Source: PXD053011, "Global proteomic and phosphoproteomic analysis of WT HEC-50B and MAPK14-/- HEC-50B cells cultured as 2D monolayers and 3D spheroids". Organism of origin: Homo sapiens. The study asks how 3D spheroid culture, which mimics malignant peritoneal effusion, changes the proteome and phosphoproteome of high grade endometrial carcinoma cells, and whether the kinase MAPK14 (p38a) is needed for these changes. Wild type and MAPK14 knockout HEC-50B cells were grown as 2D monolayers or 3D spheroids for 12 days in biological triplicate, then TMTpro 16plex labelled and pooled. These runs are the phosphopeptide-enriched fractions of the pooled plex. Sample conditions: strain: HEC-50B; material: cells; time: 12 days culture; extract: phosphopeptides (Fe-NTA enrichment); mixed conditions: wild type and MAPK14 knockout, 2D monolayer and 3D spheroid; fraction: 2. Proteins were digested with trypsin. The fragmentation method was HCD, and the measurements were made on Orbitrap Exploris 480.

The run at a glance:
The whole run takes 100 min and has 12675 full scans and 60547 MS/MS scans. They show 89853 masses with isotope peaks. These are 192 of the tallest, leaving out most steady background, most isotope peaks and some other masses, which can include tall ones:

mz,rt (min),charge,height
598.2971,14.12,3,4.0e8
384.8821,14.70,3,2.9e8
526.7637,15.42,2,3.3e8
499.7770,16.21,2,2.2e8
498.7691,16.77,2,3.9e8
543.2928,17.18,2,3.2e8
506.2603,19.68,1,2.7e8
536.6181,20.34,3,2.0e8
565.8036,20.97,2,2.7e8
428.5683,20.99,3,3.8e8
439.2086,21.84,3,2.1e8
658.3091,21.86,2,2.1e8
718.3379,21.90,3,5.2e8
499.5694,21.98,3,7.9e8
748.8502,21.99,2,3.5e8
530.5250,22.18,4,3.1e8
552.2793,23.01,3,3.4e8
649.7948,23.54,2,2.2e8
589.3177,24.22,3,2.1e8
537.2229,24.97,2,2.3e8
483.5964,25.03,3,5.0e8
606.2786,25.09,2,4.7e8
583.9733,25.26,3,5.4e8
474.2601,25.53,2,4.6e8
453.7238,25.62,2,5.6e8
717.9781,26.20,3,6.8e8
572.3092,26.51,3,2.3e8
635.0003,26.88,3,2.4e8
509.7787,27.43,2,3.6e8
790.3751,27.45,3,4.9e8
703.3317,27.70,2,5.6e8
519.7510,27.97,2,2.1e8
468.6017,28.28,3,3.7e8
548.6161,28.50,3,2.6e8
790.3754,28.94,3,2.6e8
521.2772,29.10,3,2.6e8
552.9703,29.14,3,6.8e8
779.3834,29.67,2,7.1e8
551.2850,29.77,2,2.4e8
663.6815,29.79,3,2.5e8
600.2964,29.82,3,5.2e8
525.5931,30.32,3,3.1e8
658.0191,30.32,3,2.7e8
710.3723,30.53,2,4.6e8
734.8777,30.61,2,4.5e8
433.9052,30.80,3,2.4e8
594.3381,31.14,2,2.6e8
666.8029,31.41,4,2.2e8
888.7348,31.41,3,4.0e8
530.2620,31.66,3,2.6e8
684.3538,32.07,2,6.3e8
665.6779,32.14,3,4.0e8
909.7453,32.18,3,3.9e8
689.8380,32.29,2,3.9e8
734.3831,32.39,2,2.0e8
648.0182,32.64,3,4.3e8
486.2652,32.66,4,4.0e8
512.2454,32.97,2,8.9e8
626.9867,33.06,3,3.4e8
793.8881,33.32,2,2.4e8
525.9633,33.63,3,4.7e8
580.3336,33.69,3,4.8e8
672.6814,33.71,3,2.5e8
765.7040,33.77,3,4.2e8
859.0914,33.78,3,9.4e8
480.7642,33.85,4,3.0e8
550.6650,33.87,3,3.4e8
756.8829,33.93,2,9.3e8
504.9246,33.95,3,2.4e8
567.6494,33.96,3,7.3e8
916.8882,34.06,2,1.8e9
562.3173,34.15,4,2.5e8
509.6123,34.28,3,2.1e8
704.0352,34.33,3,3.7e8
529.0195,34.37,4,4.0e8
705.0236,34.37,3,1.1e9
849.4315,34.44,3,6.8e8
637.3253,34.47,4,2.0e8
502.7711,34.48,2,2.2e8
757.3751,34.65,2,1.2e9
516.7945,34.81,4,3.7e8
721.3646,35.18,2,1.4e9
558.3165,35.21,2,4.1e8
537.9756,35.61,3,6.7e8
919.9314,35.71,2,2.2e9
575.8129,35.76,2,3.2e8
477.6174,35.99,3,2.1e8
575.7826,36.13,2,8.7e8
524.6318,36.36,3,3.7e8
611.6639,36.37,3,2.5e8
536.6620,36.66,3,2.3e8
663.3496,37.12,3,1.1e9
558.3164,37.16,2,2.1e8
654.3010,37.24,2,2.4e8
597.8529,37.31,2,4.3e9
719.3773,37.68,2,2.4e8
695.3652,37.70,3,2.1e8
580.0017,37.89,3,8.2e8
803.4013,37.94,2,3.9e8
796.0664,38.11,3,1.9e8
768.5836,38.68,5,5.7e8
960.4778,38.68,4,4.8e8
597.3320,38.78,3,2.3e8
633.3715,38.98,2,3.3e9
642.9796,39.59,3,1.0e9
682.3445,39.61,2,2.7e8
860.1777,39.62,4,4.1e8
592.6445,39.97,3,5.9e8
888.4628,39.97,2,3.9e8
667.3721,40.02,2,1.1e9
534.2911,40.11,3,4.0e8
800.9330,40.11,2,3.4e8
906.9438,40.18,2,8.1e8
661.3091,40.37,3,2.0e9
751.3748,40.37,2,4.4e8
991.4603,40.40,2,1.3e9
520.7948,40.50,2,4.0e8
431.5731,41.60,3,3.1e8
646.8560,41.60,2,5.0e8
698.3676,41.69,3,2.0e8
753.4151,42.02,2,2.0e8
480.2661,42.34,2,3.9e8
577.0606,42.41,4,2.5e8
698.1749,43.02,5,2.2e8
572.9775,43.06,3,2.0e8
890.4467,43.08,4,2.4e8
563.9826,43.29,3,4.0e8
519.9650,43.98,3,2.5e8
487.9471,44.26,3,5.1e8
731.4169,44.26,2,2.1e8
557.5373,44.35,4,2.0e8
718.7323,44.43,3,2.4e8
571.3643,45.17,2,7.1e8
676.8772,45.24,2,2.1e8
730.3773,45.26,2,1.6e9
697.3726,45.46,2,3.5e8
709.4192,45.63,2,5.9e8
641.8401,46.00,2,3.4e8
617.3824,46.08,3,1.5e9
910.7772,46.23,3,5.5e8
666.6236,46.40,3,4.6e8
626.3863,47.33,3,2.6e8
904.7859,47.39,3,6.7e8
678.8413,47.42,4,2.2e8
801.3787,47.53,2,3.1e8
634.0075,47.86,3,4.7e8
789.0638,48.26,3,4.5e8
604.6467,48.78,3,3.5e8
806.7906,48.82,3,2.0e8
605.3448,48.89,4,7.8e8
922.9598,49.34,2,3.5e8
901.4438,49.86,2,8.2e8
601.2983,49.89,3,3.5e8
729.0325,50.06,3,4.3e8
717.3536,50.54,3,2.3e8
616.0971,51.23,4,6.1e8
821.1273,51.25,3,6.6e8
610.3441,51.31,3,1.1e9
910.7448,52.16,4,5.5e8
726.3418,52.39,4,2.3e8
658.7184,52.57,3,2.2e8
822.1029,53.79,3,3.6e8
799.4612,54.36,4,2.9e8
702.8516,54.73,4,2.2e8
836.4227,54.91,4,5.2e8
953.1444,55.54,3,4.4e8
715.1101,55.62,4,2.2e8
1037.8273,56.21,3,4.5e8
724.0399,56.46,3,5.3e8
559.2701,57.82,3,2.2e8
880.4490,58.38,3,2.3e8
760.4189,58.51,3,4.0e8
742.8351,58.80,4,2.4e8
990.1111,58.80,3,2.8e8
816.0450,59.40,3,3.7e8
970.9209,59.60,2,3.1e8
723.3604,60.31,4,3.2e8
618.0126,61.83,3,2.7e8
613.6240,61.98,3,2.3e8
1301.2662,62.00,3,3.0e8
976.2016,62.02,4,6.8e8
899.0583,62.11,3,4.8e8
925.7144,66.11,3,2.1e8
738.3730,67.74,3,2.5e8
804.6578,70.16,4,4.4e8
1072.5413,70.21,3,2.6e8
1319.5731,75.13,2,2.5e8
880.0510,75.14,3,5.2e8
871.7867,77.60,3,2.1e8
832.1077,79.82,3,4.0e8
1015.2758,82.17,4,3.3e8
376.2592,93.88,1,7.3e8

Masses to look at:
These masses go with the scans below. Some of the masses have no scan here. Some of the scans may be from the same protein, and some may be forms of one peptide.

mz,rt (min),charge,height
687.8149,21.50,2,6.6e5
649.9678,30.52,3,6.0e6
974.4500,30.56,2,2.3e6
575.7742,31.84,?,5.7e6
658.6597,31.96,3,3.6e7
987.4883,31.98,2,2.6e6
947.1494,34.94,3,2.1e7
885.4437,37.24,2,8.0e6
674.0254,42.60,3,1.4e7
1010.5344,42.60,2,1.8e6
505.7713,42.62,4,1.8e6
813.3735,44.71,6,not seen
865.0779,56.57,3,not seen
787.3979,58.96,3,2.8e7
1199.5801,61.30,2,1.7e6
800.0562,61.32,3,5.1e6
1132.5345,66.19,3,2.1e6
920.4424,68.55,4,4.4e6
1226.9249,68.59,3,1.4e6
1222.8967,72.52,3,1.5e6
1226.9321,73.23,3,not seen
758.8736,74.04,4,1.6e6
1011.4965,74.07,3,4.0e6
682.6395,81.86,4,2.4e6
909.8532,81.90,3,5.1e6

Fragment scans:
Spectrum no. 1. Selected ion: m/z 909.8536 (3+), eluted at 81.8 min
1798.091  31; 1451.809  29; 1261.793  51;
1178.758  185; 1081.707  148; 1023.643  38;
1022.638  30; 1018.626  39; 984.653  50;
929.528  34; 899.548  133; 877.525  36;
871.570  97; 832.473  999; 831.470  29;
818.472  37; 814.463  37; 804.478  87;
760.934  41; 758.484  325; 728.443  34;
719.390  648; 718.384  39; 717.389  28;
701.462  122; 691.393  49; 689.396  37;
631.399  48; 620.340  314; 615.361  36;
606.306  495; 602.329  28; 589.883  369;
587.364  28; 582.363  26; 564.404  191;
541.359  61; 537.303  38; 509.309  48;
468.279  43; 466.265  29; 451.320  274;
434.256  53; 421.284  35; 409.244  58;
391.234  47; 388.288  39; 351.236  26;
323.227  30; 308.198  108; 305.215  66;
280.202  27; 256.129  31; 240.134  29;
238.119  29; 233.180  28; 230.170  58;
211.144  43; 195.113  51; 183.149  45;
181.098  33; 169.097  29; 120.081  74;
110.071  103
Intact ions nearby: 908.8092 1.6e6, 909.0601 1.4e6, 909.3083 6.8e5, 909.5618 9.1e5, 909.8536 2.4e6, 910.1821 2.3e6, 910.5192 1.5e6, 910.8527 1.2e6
ID: (+304.21)-EGDIIPPLTGAT(+79.97)PPLIGHLK(+304.21)
Conf.: 0.98
From: TP53-binding protein 1 (TP53BP1, Q12888)
Fragment assignments:
832.473: b5+
719.390: b4+
606.306: b3+
589.883: y8++
758.484: y4+
451.320: y1+
564.404: y2+
1178.758: y8+
1081.707: y7+
899.548: y15-H3PO4++
701.462: y3+
308.198: internal IPP
110.071: immonium H
871.570: y5+
804.478: a5+
305.215: tag ion
541.359: y7++
409.244: internal PPLT
434.256: b1+
195.113: internal PP
1261.793: y9-H3PO4+
984.653: y6+
691.393: a4+
631.399: y9-H3PO4++
183.149: internal IP-CO
211.144: internal IP
537.303: internal PPLTGA
814.463: b5-H2O+
615.361: internal PPLIGH
421.284: internal IIPP
929.528: b6+
1798.091: y15-H3PO4+
1451.809: b12-H3PO4+
466.265: internal PPLTG
351.236: y3++

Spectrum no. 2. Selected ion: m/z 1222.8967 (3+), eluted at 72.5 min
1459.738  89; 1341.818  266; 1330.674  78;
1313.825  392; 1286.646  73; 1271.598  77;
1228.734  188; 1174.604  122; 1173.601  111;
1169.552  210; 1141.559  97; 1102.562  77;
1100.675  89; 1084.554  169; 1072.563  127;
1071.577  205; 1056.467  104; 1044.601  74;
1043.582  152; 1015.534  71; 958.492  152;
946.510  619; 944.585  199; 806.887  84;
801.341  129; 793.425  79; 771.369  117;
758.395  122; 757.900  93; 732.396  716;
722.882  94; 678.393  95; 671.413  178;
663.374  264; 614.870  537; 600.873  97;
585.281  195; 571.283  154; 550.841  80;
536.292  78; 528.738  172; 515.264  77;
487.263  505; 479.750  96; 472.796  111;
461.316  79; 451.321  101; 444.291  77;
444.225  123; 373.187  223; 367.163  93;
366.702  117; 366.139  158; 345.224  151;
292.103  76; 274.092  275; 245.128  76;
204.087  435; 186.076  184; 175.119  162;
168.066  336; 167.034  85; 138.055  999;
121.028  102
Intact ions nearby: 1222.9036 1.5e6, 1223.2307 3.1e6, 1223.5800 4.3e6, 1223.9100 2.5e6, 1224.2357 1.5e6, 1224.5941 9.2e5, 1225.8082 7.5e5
ID: (+304.21)-RSDS(+79.97)PEIPFQAAAGPSDGLDASS(+79.97)PGNSFVGLR
Conf.: 0.95
From: TP53-binding protein 1 (TP53BP1, Q12888)
Fragment assignments:
732.396: b4-H3PO4+
946.510: y9+
663.374: b3+
373.187: internal PFQ
1169.552: b7+
1071.577: b7-H3PO4+
585.281: b7++
528.738: b6++
175.119: y1+
958.492: b6-H3PO4+
345.224: y3+
444.225: internal PFQA
758.395: b11-H3PO4++ 13C
1174.604: y12-H3PO4+ 13C
366.702: b4-H3PO4++
771.369: b10++
1173.601: y12-H3PO4+
1056.467: b6+
1141.559: a7+
479.750: b6-H3PO4++
678.393: y6+
757.900: b11-H3PO4++
806.887: b11++
793.425: b12-H3PO4++
461.316: b1+
536.292: b7-H3PO4++
444.291: y4+
515.264: internal PFQAA
1102.562: y11-H3PO4+
1015.534: y10-H3PO4+

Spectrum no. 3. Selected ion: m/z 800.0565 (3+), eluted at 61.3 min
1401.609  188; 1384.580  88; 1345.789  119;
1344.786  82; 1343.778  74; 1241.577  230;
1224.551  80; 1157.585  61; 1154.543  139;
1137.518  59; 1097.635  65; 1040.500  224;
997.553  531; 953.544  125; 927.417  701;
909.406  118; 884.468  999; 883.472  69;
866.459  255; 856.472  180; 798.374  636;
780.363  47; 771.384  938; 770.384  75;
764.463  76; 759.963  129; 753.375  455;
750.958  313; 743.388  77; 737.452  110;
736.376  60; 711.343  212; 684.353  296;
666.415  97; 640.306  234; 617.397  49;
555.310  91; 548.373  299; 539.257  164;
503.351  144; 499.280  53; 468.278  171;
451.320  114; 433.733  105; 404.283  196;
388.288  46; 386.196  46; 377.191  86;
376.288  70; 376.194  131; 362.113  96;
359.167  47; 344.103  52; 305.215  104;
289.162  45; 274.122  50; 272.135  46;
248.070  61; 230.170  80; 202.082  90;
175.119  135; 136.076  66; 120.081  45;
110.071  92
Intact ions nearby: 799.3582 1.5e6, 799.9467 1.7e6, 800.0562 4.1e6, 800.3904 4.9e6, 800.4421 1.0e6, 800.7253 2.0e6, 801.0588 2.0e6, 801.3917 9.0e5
ID: (+304.21)-YSESLLC(+57.02)SNLESATYSNR
Conf.: 0.99
From: Mitochondrial import receptor subunit TOM34 (TOMM34, Q15785)
Fragment assignments:
884.468: b5+
771.384: b4+
927.417: y8+
798.374: y7+
997.553: b6+
753.375: b4-H2O+
684.353: b3+
866.459: b5-H2O+
640.306: y5+
1241.577: y11+
1040.500: y9+
711.343: y6+
1401.609: y12+
856.472: a5+
468.278: b1+
539.257: y4+
1154.543: y10+
175.119: y1+
376.194: y3+
909.406: y8-H2O+
305.215: tag ion
362.113: internal C(+57.02)SN
555.310: b2+
202.082: internal SN
1384.580: y12-NH3+
1224.551: y11-NH3+
743.388: a4+
136.076: immonium Y
248.070: internal C(+57.02)S
1157.585: b7+
1137.518: y10-NH3+
344.103: internal C(+57.02)SN-H2O
274.122: internal LC(+57.02)
359.167: y3-NH3+
780.363: y7-H2O+
272.135: y2-NH3+
289.162: y2+

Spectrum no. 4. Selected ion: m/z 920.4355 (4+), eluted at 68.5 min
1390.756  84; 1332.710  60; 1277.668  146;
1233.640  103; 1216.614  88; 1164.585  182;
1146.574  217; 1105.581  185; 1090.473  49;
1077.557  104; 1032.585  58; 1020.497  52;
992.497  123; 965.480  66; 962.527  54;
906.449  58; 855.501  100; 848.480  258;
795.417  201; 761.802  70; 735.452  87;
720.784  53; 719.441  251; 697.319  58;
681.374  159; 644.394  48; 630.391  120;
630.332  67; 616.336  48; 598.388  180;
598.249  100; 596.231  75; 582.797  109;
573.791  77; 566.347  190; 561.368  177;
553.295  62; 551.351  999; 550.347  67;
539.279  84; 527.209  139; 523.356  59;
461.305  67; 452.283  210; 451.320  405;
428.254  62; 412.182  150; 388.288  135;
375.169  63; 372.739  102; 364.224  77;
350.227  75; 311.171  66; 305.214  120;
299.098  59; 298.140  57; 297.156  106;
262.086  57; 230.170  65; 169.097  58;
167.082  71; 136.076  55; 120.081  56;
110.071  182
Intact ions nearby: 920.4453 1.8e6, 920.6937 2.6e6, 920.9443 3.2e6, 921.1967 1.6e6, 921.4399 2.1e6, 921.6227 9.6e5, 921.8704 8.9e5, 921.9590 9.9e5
ID: (+304.21)-FVPAENDSILM(+15.99)NPAQDGEVQLS(+79.97)QNDDK(+304.21)
Conf.: 0.90
From: TP53-binding protein 1 (TP53BP1, Q12888)
Fragment assignments:
551.351: b2+
451.320: y1+
848.480: b5+
719.441: b4+
1146.574: b8-H2O+
452.283: b1+
795.417: y4+
566.347: y2+
1105.581: y7-H3PO4+
1164.585: b8+
681.374: y3+
412.182: internal PAEN
1277.668: b9+
527.209: internal PAEND
992.497: y6-H3PO4+
630.391: b3-H2O+
305.214: tag ion
297.156: internal PAQ
1077.557: b7+
1233.640: y8-H3PO4+
598.249: internal PAQDGE
1390.756: b10+
965.480: y15-H3PO4++
375.169: internal LM(+15.99)N
553.295: y7-H3PO4++
1332.710: y9-H3PO4+
523.356: a2+
169.097: internal PA
906.449: y5-NH3+
262.086: internal M(+15.99)N
298.140: internal PAE
120.081: immonium F
962.527: b6+
1090.473: y6+

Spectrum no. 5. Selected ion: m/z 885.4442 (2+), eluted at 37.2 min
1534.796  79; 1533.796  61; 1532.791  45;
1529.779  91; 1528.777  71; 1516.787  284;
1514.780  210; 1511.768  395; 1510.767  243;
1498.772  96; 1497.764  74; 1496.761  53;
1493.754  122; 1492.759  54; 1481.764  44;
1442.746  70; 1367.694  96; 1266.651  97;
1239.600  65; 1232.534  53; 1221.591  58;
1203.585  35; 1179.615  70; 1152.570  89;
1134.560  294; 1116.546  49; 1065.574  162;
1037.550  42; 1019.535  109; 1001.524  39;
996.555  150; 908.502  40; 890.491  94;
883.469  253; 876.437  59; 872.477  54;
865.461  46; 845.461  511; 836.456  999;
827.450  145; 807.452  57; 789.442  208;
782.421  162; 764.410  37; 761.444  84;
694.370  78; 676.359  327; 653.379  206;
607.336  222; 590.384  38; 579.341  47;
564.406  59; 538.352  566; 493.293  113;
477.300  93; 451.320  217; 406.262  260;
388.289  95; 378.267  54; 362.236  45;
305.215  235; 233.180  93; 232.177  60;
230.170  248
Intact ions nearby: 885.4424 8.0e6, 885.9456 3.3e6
ID: (+304.21)-TSNSLT(+79.97)EDSK(+304.21)
Conf.: 0.50
Not ruled out: (+304.21)-TSNS(+79.97)LTEDSK(+304.21), probability 0.50
Same sequence; the site is what is uncertain.
From: TP53-binding protein 1 (TP53BP1, Q12888)
Fragment assignments under the best match:
836.456: parent-H3PO4++
538.352: y2+
676.359: b4-H2O+
1134.560: b8-H3PO4+
406.262: b1+
305.215: tag ion
607.336: b3+
451.320: y1+
789.442: b5-H2O+
653.379: y3+
1065.574: y7-H3PO4+
782.421: y4+
493.293: b2+
1019.535: b7-H3PO4+
1266.651: y9-H3PO4+
890.491: b6-H3PO4+
694.370: b4+
1179.615: y8-H3PO4+
876.437: parent-H2O++
1221.591: b9-H3PO4+
807.452: b5+
378.267: a1+
1232.534: b8+
579.341: a3+
865.461: y5-H3PO4+
764.410: y4-H2O+

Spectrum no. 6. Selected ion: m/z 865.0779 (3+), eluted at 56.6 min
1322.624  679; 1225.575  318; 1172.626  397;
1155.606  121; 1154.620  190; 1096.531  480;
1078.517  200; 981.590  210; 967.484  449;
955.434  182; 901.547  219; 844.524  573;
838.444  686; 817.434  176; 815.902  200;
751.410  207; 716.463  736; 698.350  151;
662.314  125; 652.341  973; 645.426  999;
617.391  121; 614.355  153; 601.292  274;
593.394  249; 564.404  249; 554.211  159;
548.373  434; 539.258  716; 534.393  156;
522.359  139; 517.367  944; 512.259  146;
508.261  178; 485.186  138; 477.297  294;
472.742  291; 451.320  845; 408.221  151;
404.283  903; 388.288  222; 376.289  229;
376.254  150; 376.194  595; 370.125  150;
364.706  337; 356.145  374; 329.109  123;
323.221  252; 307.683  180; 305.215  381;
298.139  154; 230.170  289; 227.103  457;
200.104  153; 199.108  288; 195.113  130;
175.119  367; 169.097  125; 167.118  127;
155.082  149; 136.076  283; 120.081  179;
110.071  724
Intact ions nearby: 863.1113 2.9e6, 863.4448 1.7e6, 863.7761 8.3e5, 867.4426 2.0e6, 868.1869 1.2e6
ID: (+304.21)-VLQAQGS(+79.97)SDPEEESVLYSNR isolated at M+1
Conf.: 0.50
Not ruled out: (+304.21)-VLQAQGSS(+79.97)DPEEESVLYSNR isolated at M+1, probability 0.45
Same sequence; the site is what is uncertain.
From: Mitochondrial import receptor subunit TOM34 (TOMM34, Q15785)
Fragment assignments under the best match:
645.426: b3+
652.341: y5+
517.367: b2+
404.283: b1+
716.463: b4+
539.258: y4+
838.444: y7+
1322.624: y11+
376.194: y3+
844.524: b5+
1096.531: y9+
227.103: internal PE
967.484: y8+
1172.626: b9-H3PO4+
305.215: tag ion
356.145: internal PEE
175.119: y1+
1225.575: y10+
199.108: internal PE-CO
136.076: immonium Y
376.289: a1+
901.547: b6+
751.410: y6+
1078.517: y9-H2O+
200.104: internal QA
485.186: internal PEEE

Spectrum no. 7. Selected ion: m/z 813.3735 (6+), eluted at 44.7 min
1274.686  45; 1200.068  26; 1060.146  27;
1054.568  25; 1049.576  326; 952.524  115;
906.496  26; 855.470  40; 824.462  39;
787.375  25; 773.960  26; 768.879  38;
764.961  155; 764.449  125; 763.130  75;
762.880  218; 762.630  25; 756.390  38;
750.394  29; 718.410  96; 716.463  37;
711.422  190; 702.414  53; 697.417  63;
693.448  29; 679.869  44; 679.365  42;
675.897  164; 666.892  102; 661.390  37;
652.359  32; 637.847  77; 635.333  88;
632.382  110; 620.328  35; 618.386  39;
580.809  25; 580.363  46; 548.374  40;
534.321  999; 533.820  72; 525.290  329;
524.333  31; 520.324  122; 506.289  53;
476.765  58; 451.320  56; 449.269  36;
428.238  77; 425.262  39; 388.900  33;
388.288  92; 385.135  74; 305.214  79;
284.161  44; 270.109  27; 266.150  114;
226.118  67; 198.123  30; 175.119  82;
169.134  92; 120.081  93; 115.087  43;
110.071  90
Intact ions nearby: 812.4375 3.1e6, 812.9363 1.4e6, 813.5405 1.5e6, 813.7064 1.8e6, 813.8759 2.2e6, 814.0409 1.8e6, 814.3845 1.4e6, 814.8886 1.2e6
ID: (+304.21)-GSGEK(+304.21)PVS(+79.97)APGDDTESLHS(+79.97)QGEEEFDM(+15.99)PQPPHGHVLHR
Conf.: 0.20
Not ruled out: (+304.21)-GSGEK(+304.21)PVS(+79.97)APGDDTES(+79.97)LHSQGEEEFDM(+15.99)PQPPHGHVLHR, probability 0.20; (+304.21)-GSGEK(+304.21)PVSAPGDDTES(+79.97)LHS(+79.97)QGEEEFDM(+15.99)PQPPHGHVLHR, probability 0.15; (+304.21)-GSGEK(+304.21)PVS(+79.97)APGDDT(+79.97)ESLHSQGEEEFDM(+15.99)PQPPHGHVLHR, probability 0.10
Same sequence; the site is what is uncertain.
From: TP53-binding protein 1 (TP53BP1, Q12888), if the peptide is right
Fragment assignments under the best match:
534.321: b5++
525.290: y9++
1049.576: y9+
952.524: y8+
632.382: b7++
666.892: b8-H3PO4++
718.410: y6+
120.081: immonium F
110.071: immonium H
635.333: b4+
175.119: y1+
305.214: tag ion
428.238: y7++
637.847: y11++
385.135: internal PGDD
226.118: internal PQ
476.765: y8++
702.414: b9-H3PO4++
506.289: b3+
1274.686: y11+
855.470: y7+
425.262: y3+
768.879: y13++
661.390: y5+
449.269: b2+
524.333: y4+
198.123: internal PQ-CO
270.109: internal PGD
580.809: y10-NH3++

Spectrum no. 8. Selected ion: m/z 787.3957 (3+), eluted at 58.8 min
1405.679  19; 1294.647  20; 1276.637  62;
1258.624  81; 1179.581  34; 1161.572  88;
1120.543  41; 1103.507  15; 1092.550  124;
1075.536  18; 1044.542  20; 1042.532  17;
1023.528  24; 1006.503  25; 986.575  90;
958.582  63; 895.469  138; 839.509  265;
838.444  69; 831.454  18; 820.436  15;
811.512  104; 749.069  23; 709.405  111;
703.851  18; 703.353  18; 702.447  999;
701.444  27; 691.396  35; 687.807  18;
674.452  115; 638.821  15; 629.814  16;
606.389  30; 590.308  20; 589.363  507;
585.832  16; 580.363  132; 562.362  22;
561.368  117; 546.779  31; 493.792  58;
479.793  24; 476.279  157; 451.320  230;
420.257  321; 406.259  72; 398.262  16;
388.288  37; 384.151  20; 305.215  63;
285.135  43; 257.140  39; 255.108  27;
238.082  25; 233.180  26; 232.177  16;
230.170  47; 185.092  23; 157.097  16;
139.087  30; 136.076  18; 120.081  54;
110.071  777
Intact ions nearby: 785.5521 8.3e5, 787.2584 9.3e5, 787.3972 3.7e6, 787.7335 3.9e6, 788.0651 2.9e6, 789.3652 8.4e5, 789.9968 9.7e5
ID: (+304.21)-GNLLHFPSS(+79.97)QGEEEK(+304.21)
Conf.: 0.98
From: TP53-binding protein 1 (TP53BP1, Q12888)
Fragment assignments:
702.447: b4+
110.071: immonium H
589.363: b3+
420.257: b5++
839.509: b5+
451.320: y1+
476.279: b2+
895.469: y5+
580.363: y2+
1092.550: y7-H3PO4+
561.368: a3+
674.452: a4+
709.405: y3+
811.512: a5+
986.575: b6+
838.444: y4+
305.215: tag ion
958.582: a6+
1276.637: y9-H3PO4+
493.792: b6++
120.081: immonium F
285.135: internal HF
257.140: internal HF-CO
691.396: y3-H2O+
1179.581: y8-H3PO4+
546.779: y7-H3PO4++
1006.503: y6-NH3+
1023.528: y6+
185.092: internal PS
687.807: y9++
157.097: internal PS-CO
585.832: b8++
638.821: y9-H3PO4++
820.436: y4-H2O+

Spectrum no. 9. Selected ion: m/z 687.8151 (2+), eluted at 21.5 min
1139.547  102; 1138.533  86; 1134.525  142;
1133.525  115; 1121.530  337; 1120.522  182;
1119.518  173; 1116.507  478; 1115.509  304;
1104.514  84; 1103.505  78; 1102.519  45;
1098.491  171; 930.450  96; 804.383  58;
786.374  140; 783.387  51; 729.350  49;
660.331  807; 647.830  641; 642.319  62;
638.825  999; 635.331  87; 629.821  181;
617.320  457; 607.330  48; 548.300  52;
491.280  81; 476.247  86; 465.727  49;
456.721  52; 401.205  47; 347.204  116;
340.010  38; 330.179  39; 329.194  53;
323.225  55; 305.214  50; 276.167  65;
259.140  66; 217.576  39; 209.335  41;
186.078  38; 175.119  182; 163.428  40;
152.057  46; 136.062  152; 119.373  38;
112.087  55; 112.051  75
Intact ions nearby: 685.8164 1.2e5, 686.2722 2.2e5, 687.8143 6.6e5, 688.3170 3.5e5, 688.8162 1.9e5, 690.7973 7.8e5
ID: (+304.21)-GEGS(+79.97)PSEATR
Conf.: 0.95
From: Uncharacterized protein C6orf132 (C6orf132, Q5T0Z8)
Fragment assignments:
638.825: parent-H3PO4++
660.331: y6+
617.320: b4-H3PO4+
175.119: y1+
786.374: y8-H3PO4+
347.204: y3+
930.450: b7-H3PO4+
476.247: y4+
491.280: b2+
259.140: y2-NH3+
276.167: y2+
642.319: y6-H2O+
112.087: immonium R-NH3
329.194: y3-H2O+
548.300: b3+
305.214: tag ion
729.350: y7-H3PO4+
330.179: y3-NH3+

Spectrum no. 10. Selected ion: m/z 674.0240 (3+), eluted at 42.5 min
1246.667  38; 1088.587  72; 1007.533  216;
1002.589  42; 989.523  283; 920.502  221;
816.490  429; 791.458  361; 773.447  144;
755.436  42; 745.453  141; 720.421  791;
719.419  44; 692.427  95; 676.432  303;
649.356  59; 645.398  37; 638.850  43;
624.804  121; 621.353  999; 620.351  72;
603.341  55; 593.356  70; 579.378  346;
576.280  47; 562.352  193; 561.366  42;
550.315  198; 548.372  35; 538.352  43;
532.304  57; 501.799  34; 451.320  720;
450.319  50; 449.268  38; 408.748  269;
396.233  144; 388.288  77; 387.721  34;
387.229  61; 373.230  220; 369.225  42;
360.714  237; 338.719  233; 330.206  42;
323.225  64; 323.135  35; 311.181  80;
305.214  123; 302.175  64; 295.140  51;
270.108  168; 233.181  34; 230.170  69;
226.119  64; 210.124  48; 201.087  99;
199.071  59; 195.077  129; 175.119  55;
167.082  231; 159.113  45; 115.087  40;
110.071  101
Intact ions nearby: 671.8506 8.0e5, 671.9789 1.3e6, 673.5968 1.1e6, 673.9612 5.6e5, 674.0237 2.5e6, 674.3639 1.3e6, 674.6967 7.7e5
ID: (+304.21)-GSTAVAESVAS(+79.97)PQK(+304.21)
Conf.: 0.99
From: TP53-binding protein 1 (TP53BP1, Q12888)
Fragment assignments:
621.353: b4+
720.421: b5+
451.320: y1+
816.490: y5-H3PO4+
791.458: b6+
579.378: y2+
676.432: y3+
989.523: b8-H2O+
408.748: y5-H3PO4++
338.719: y3++
920.502: b7+
373.230: y4-H3PO4++
1007.533: b8+
550.315: b3+
562.352: y2-NH3+
773.447: b6-H2O+
745.453: y4-H3PO4+
305.214: tag ion
201.087: internal AE
692.427: a5+
1088.587: b9-H2O+
593.356: a4+
226.119: internal PQ
532.304: b3-H2O+
603.341: b4-H2O+
561.366: y2-H2O+
330.206: y3-NH3++
1002.589: y7-H3PO4+
449.268: b2+
1246.667: b11-H3PO4+
501.799: y7-H3PO4++

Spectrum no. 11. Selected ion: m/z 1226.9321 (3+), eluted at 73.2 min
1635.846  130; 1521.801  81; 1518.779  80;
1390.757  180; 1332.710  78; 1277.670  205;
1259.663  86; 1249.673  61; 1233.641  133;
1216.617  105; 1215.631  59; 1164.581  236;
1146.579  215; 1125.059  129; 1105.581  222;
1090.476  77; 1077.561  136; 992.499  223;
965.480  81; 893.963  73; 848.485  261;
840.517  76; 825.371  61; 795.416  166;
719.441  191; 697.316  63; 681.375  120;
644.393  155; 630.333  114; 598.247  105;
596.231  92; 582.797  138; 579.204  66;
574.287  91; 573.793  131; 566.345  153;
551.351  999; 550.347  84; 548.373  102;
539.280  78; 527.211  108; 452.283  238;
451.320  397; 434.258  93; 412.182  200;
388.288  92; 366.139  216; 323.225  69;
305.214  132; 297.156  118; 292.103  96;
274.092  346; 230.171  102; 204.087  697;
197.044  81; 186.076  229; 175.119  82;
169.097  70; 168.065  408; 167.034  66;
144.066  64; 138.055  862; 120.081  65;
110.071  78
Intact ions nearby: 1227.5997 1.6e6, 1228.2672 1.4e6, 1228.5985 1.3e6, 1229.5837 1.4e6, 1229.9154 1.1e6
The same neutral mass as scan 4, in a different charge state, but 5 min later. Shared peaks include scan 4's b8+, b9+, b10+, y1+, y2+, y3+, y4+ and y6+.
ID: (+304.21)-FVPAENDSILM(+15.99)NPAQDGEVQLS(+79.97)QNDDK(+304.21)
Conf.: 0.90
From: TP53-binding protein 1 (TP53BP1, Q12888)
Fragment assignments:
551.351: b2+
451.320: y1+
848.485: b5+
452.283: b1+
1164.581: b8+
992.499: y6-H3PO4+
1105.581: y7-H3PO4+
1146.579: b8-H2O+
1277.670: b9+
412.182: internal PAEN
719.441: b4+
1390.757: b10+
795.416: y4+
566.345: y2+
1077.561: b7+
1233.641: y8-H3PO4+
305.214: tag ion
681.375: y3+
297.156: internal PAQ
527.211: internal PAEND
598.247: internal PAQDGE
1259.663: b9-H2O+
965.480: y15-H3PO4++
1518.779: y11-H3PO4+
1332.710: y9-H3PO4+
1090.476: y6+
169.097: internal PA
120.081: immonium F
1249.673: a9+

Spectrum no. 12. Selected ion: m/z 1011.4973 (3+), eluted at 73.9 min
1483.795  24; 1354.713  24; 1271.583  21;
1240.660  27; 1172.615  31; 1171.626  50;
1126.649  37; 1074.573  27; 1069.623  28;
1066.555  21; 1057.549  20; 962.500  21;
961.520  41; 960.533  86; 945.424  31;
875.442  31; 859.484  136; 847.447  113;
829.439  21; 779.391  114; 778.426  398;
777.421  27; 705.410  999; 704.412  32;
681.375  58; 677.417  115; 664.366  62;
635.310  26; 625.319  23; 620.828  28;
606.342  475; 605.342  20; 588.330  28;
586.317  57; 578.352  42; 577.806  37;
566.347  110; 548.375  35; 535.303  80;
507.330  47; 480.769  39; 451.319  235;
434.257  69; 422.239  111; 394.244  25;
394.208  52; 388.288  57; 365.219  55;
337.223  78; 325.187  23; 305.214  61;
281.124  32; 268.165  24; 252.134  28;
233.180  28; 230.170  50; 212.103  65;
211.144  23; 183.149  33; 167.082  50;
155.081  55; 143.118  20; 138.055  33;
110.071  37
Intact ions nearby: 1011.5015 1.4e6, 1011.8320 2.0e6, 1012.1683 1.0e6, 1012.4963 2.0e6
ID: (+304.21)-ETAVPGPLGIEDIS(+79.97)PNLS(+79.97)PDDK(+304.21)
Conf.: 0.99
From: TP53-binding protein 1 (TP53BP1, Q12888)
Fragment assignments:
705.410: b4+
606.342: b3+
778.426: y4+
451.319: y1+
859.484: b6+
677.417: a4+
847.447: y5-H3PO4+
422.239: internal PGPLG
566.347: y2+
960.533: y6-H3PO4+
535.303: b2+
434.257: b1+
212.103: internal PN
305.214: tag ion
681.375: y3+
586.317: y8-H3PO4++
365.219: internal PGPL
155.081: internal PG
1171.626: y8-H3PO4+
578.352: a3+
480.769: y6-H3PO4++
1126.649: b9+
183.149: internal PL-CO
945.424: y5+
588.330: b3-H2O+
1069.623: b8+
252.134: internal PGP
1074.573: y7-H3PO4+
635.310: y8++
1483.795: b12+
268.165: internal AVP
211.144: internal PL
325.187: internal PNL
625.319: internal PLGIED

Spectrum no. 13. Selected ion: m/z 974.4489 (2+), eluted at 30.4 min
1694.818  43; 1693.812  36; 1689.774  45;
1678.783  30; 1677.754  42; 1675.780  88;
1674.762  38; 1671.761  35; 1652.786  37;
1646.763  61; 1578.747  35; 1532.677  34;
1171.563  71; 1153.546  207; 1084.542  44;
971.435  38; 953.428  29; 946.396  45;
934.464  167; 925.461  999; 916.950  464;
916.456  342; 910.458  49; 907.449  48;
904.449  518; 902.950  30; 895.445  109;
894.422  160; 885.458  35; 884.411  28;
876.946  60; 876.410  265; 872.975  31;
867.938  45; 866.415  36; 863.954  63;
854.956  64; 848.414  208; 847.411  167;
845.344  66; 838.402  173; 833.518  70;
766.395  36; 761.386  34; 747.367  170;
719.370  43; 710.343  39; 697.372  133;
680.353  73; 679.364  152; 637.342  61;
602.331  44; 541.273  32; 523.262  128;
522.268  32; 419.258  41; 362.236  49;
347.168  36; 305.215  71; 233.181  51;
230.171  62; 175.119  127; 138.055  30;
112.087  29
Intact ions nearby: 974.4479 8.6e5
ID: (+304.21)-GC(+57.02)TSSSSLS(+79.97)PPRGDR
Conf.: 0.99
From: RNA-binding region-containing protein 3 (RNPC3, Q96LT9)
Fragment assignments:
925.461: parent-H3PO4++
1153.546: b9-H3PO4+
838.402: b14-H3PO4++
679.364: y6-H2O+
697.372: y6+
523.262: internal PPRGD
175.119: y1+
1675.780: b14-H3PO4+
680.353: y6-NH3+
305.215: tag ion
362.236: b1+
1084.542: b8+
710.343: b4+
971.435: b7+
347.168: y3+
766.395: y7-H3PO4+
866.415: b6-H2O+
522.268: b2+
953.428: b7-H2O+
112.087: immonium R-NH3
884.411: b6+

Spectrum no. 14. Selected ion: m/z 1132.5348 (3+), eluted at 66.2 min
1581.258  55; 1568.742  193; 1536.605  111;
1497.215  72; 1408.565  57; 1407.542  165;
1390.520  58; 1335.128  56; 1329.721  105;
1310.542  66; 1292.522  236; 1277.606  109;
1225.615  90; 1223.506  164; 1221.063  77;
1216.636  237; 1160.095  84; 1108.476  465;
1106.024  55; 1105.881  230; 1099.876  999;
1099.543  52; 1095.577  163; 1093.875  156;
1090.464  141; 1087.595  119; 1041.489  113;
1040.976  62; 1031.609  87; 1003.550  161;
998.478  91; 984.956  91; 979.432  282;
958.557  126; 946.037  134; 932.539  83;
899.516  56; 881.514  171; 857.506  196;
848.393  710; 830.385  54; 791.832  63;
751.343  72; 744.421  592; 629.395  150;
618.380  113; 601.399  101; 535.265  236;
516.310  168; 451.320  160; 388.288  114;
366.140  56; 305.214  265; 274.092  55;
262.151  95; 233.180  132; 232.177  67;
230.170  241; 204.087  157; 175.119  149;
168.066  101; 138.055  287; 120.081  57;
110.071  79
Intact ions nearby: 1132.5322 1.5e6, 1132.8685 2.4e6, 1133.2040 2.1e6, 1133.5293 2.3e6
ID: (+304.21)-PNLDITEEIK(+304.21)EDS(+79.97)DEMPSEC(+57.02)ISR
Conf.: 0.99
From: RNA-binding region-containing protein 3 (RNPC3, Q96LT9)
Fragment assignments:
1099.876: parent-H3PO4+++
848.393: y7+
744.421: b4+
1108.476: y9+
979.432: y8+
305.214: tag ion
1216.636: b8+
1292.522: y11-H3PO4+
535.265: y4+
857.506: b5+
881.514: b10++
516.310: b2+
1407.542: y12-H3PO4+
1223.506: y10+
1095.577: b14-H3PO4++
1003.550: b12++
629.395: b3+
175.119: y1+
946.037: b11++
958.557: b6+
1087.595: b7+
1041.489: y15-H3PO4++
1536.605: y13-H3PO4+
1277.606: y19-H3PO4++
1329.721: b9+
601.399: a3+
262.151: y2+
984.956: y14-H3PO4++
1225.615: b16-H3PO4++
1160.095: b15-H3PO4++
1221.063: y18-H3PO4++
751.343: y6+
1106.024: y16-H3PO4++
830.385: y7-H2O+

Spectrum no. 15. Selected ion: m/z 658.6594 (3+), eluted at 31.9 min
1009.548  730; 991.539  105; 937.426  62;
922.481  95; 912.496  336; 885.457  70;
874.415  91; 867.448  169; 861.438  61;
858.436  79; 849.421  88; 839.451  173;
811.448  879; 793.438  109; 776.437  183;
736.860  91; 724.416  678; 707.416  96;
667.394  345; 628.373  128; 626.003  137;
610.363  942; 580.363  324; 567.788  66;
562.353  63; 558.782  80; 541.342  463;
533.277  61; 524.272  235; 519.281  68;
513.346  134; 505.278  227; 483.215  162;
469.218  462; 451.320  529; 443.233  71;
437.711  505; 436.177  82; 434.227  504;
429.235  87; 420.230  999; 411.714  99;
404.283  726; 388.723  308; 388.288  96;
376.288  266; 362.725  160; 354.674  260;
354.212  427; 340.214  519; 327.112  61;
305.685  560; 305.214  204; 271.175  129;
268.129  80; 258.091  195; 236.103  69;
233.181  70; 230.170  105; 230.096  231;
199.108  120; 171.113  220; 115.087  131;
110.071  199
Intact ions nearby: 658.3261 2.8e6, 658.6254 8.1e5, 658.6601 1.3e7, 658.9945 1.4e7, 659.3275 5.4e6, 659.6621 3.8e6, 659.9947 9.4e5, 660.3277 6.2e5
ID: (+304.21)-VHS(+79.97)PC(+57.02)PTSGSEK(+304.21)
Conf.: 0.99
From: RNA-binding region-containing protein 3 (RNPC3, Q96LT9)
Fragment assignments:
610.363: b3-H3PO4+
811.448: y5+
1009.548: y7+
404.283: b1+
724.416: y4+
305.685: b3-H3PO4++
451.320: y1+
434.227: b5-H3PO4++
541.342: b2+
354.212: b4-H3PO4++
667.394: y3+
912.496: y6+
580.363: y2+
376.288: a1+
354.674: b3++
230.096: internal PC(+57.02)-CO
505.278: y7++
171.113: internal PT-CO
305.214: tag ion
110.071: immonium H
258.091: internal PC(+57.02)
867.448: b5-H3PO4+
483.215: b5++
626.003: parent-H3PO4+++
513.346: a2+
271.175: b2++
199.108: internal PT
793.438: y5-H2O+
991.539: y7-H2O+
707.416: b4-H3PO4+
736.860: y11-H3PO4++
562.353: y2-H2O+
533.277: b7-H3PO4++

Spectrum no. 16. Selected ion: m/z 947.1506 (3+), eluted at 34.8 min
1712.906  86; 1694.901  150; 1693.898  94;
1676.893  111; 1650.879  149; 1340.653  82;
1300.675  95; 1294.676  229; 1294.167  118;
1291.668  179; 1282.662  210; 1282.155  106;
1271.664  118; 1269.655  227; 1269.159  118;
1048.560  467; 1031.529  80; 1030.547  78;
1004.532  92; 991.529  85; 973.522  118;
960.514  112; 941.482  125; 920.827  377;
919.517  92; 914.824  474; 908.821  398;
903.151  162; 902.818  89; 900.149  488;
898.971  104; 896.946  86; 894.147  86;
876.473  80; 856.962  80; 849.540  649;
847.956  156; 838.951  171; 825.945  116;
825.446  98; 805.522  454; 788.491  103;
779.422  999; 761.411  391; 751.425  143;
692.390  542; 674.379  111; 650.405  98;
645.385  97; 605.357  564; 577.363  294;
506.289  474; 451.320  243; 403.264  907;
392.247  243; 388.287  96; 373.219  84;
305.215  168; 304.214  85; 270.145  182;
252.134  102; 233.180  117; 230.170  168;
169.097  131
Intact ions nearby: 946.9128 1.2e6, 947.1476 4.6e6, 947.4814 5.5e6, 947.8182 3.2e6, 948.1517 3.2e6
ID: (+304.21)-SNVSSPATPTASSSSSTT(+79.97)PTRK(+304.21)
Conf.: 0.30
Not ruled out: (+304.21)-SNVSSPATPTASS(+79.97)SSSTTPTRK(+304.21), probability 0.10; (+304.21)-SNVSSPATPTASSSS(+79.97)STTPTRK(+304.21), probability 0.10; (+304.21)-SNVSSPATPTASSSSS(+79.97)TTPTRK(+304.21), probability 0.10
Same sequence; the site is what is uncertain.
From: TP53-binding protein 1 (TP53BP1, Q12888), if the peptide is right
Fragment assignments under the best match:
779.422: b5+
403.264: y4++
605.357: b3+
692.390: b4+
506.289: b2+
1048.560: b8+
805.522: y4+
761.411: b5-H2O+
577.363: a3+
451.320: y1+
392.247: b1+
270.145: internal PAT
305.215: tag ion
1694.901: y14-H3PO4+ 13C
751.425: a5+
169.097: internal PA
941.482: parent-NH3+++
674.379: b4-H2O+
788.491: y4-NH3+
252.134: internal PAT-H2O
1300.675: b11-NH3+
1693.898: y14-H3PO4+
304.214: y2++
876.473: b6+
1031.529: b8-NH3+
1030.547: b8-H2O+

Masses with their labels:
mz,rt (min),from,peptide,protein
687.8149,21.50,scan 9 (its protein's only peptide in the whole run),(+304.21)-GEGS(+79.97)PSEATR,C6orf132 (rests on one peptide)
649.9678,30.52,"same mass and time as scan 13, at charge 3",(+304.21)-GC(+57.02)TSSSSLS(+79.97)PPRGDR,RNPC3
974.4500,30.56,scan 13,(+304.21)-GC(+57.02)TSSSSLS(+79.97)PPRGDR,RNPC3
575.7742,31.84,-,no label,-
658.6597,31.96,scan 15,(+304.21)-VHS(+79.97)PC(+57.02)PTSGSEK(+304.21),RNPC3
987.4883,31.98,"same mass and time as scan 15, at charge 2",(+304.21)-VHS(+79.97)PC(+57.02)PTSGSEK(+304.21),RNPC3
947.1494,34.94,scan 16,(+304.21)-SNVSSPATPTASSSSSTT(+79.97)PTRK(+304.21) (only a guess),"TP53BP1, if the peptide is right"
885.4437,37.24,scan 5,(+304.21)-TSNSLT(+79.97)EDSK(+304.21) (site uncertain),TP53BP1
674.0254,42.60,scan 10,(+304.21)-GSTAVAESVAS(+79.97)PQK(+304.21),TP53BP1
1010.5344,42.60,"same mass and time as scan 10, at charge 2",(+304.21)-GSTAVAESVAS(+79.97)PQK(+304.21),TP53BP1
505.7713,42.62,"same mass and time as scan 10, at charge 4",(+304.21)-GSTAVAESVAS(+79.97)PQK(+304.21),TP53BP1
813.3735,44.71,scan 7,(+304.21)-GSGEK(+304.21)PVS(+79.97)APGDDTESLHS(+79.97)QGEEEFDM(+15.99)PQPPHGHVLHR (only a guess),"TP53BP1, if the peptide is right"
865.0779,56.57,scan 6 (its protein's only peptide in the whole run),(+304.21)-VLQAQGS(+79.97)SDPEEESVLYSNR isolated at M+1 (site uncertain),TOMM34 (rests on one peptide)
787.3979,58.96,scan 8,(+304.21)-GNLLHFPSS(+79.97)QGEEEK(+304.21),TP53BP1
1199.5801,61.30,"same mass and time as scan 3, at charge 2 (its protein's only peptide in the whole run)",(+304.21)-YSESLLC(+57.02)SNLESATYSNR,TOMM34 (rests on one peptide)
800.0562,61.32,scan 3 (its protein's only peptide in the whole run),(+304.21)-YSESLLC(+57.02)SNLESATYSNR,TOMM34 (rests on one peptide)
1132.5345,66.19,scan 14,(+304.21)-PNLDITEEIK(+304.21)EDS(+79.97)DEMPSEC(+57.02)ISR,RNPC3
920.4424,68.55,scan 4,(+304.21)-FVPAENDSILM(+15.99)NPAQDGEVQLS(+79.97)QNDDK(+304.21),TP53BP1
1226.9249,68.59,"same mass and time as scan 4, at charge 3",(+304.21)-FVPAENDSILM(+15.99)NPAQDGEVQLS(+79.97)QNDDK(+304.21),TP53BP1
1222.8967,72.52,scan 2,(+304.21)-RSDS(+79.97)PEIPFQAAAGPSDGLDASS(+79.97)PGNSFVGLR,TP53BP1
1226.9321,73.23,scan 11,(+304.21)-FVPAENDSILM(+15.99)NPAQDGEVQLS(+79.97)QNDDK(+304.21),TP53BP1
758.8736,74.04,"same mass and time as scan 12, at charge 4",(+304.21)-ETAVPGPLGIEDIS(+79.97)PNLS(+79.97)PDDK(+304.21),TP53BP1
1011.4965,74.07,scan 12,(+304.21)-ETAVPGPLGIEDIS(+79.97)PNLS(+79.97)PDDK(+304.21),TP53BP1
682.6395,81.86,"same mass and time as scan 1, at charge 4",(+304.21)-EGDIIPPLTGAT(+79.97)PPLIGHLK(+304.21),TP53BP1
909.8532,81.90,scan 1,(+304.21)-EGDIIPPLTGAT(+79.97)PPLIGHLK(+304.21),TP53BP1

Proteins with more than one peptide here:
- Scans 1, 2, 4, 5, 8, 10, 11 and 12: 7 peptides of TP53-binding protein 1 (TP53BP1, Q12888). These scans cover residues 559-585, 859-868, 911-930, 1018-1031, 1060-1074, 1413-1434 and 1459-1490 of its 1972 residues. Scans 7 and 16 may belong here too.
- Scans 3 and 6: 2 peptides of Mitochondrial import receptor subunit TOM34 (TOMM34, Q15785). These scans cover residues 38-57 and 216-233 of its 309 residues.
- Scans 13, 14 and 15: 3 peptides of RNA-binding region-containing protein 3 (RNPC3, Q96LT9). These scans cover residues 13-27, 106-117 and 369-391 of its 517 residues.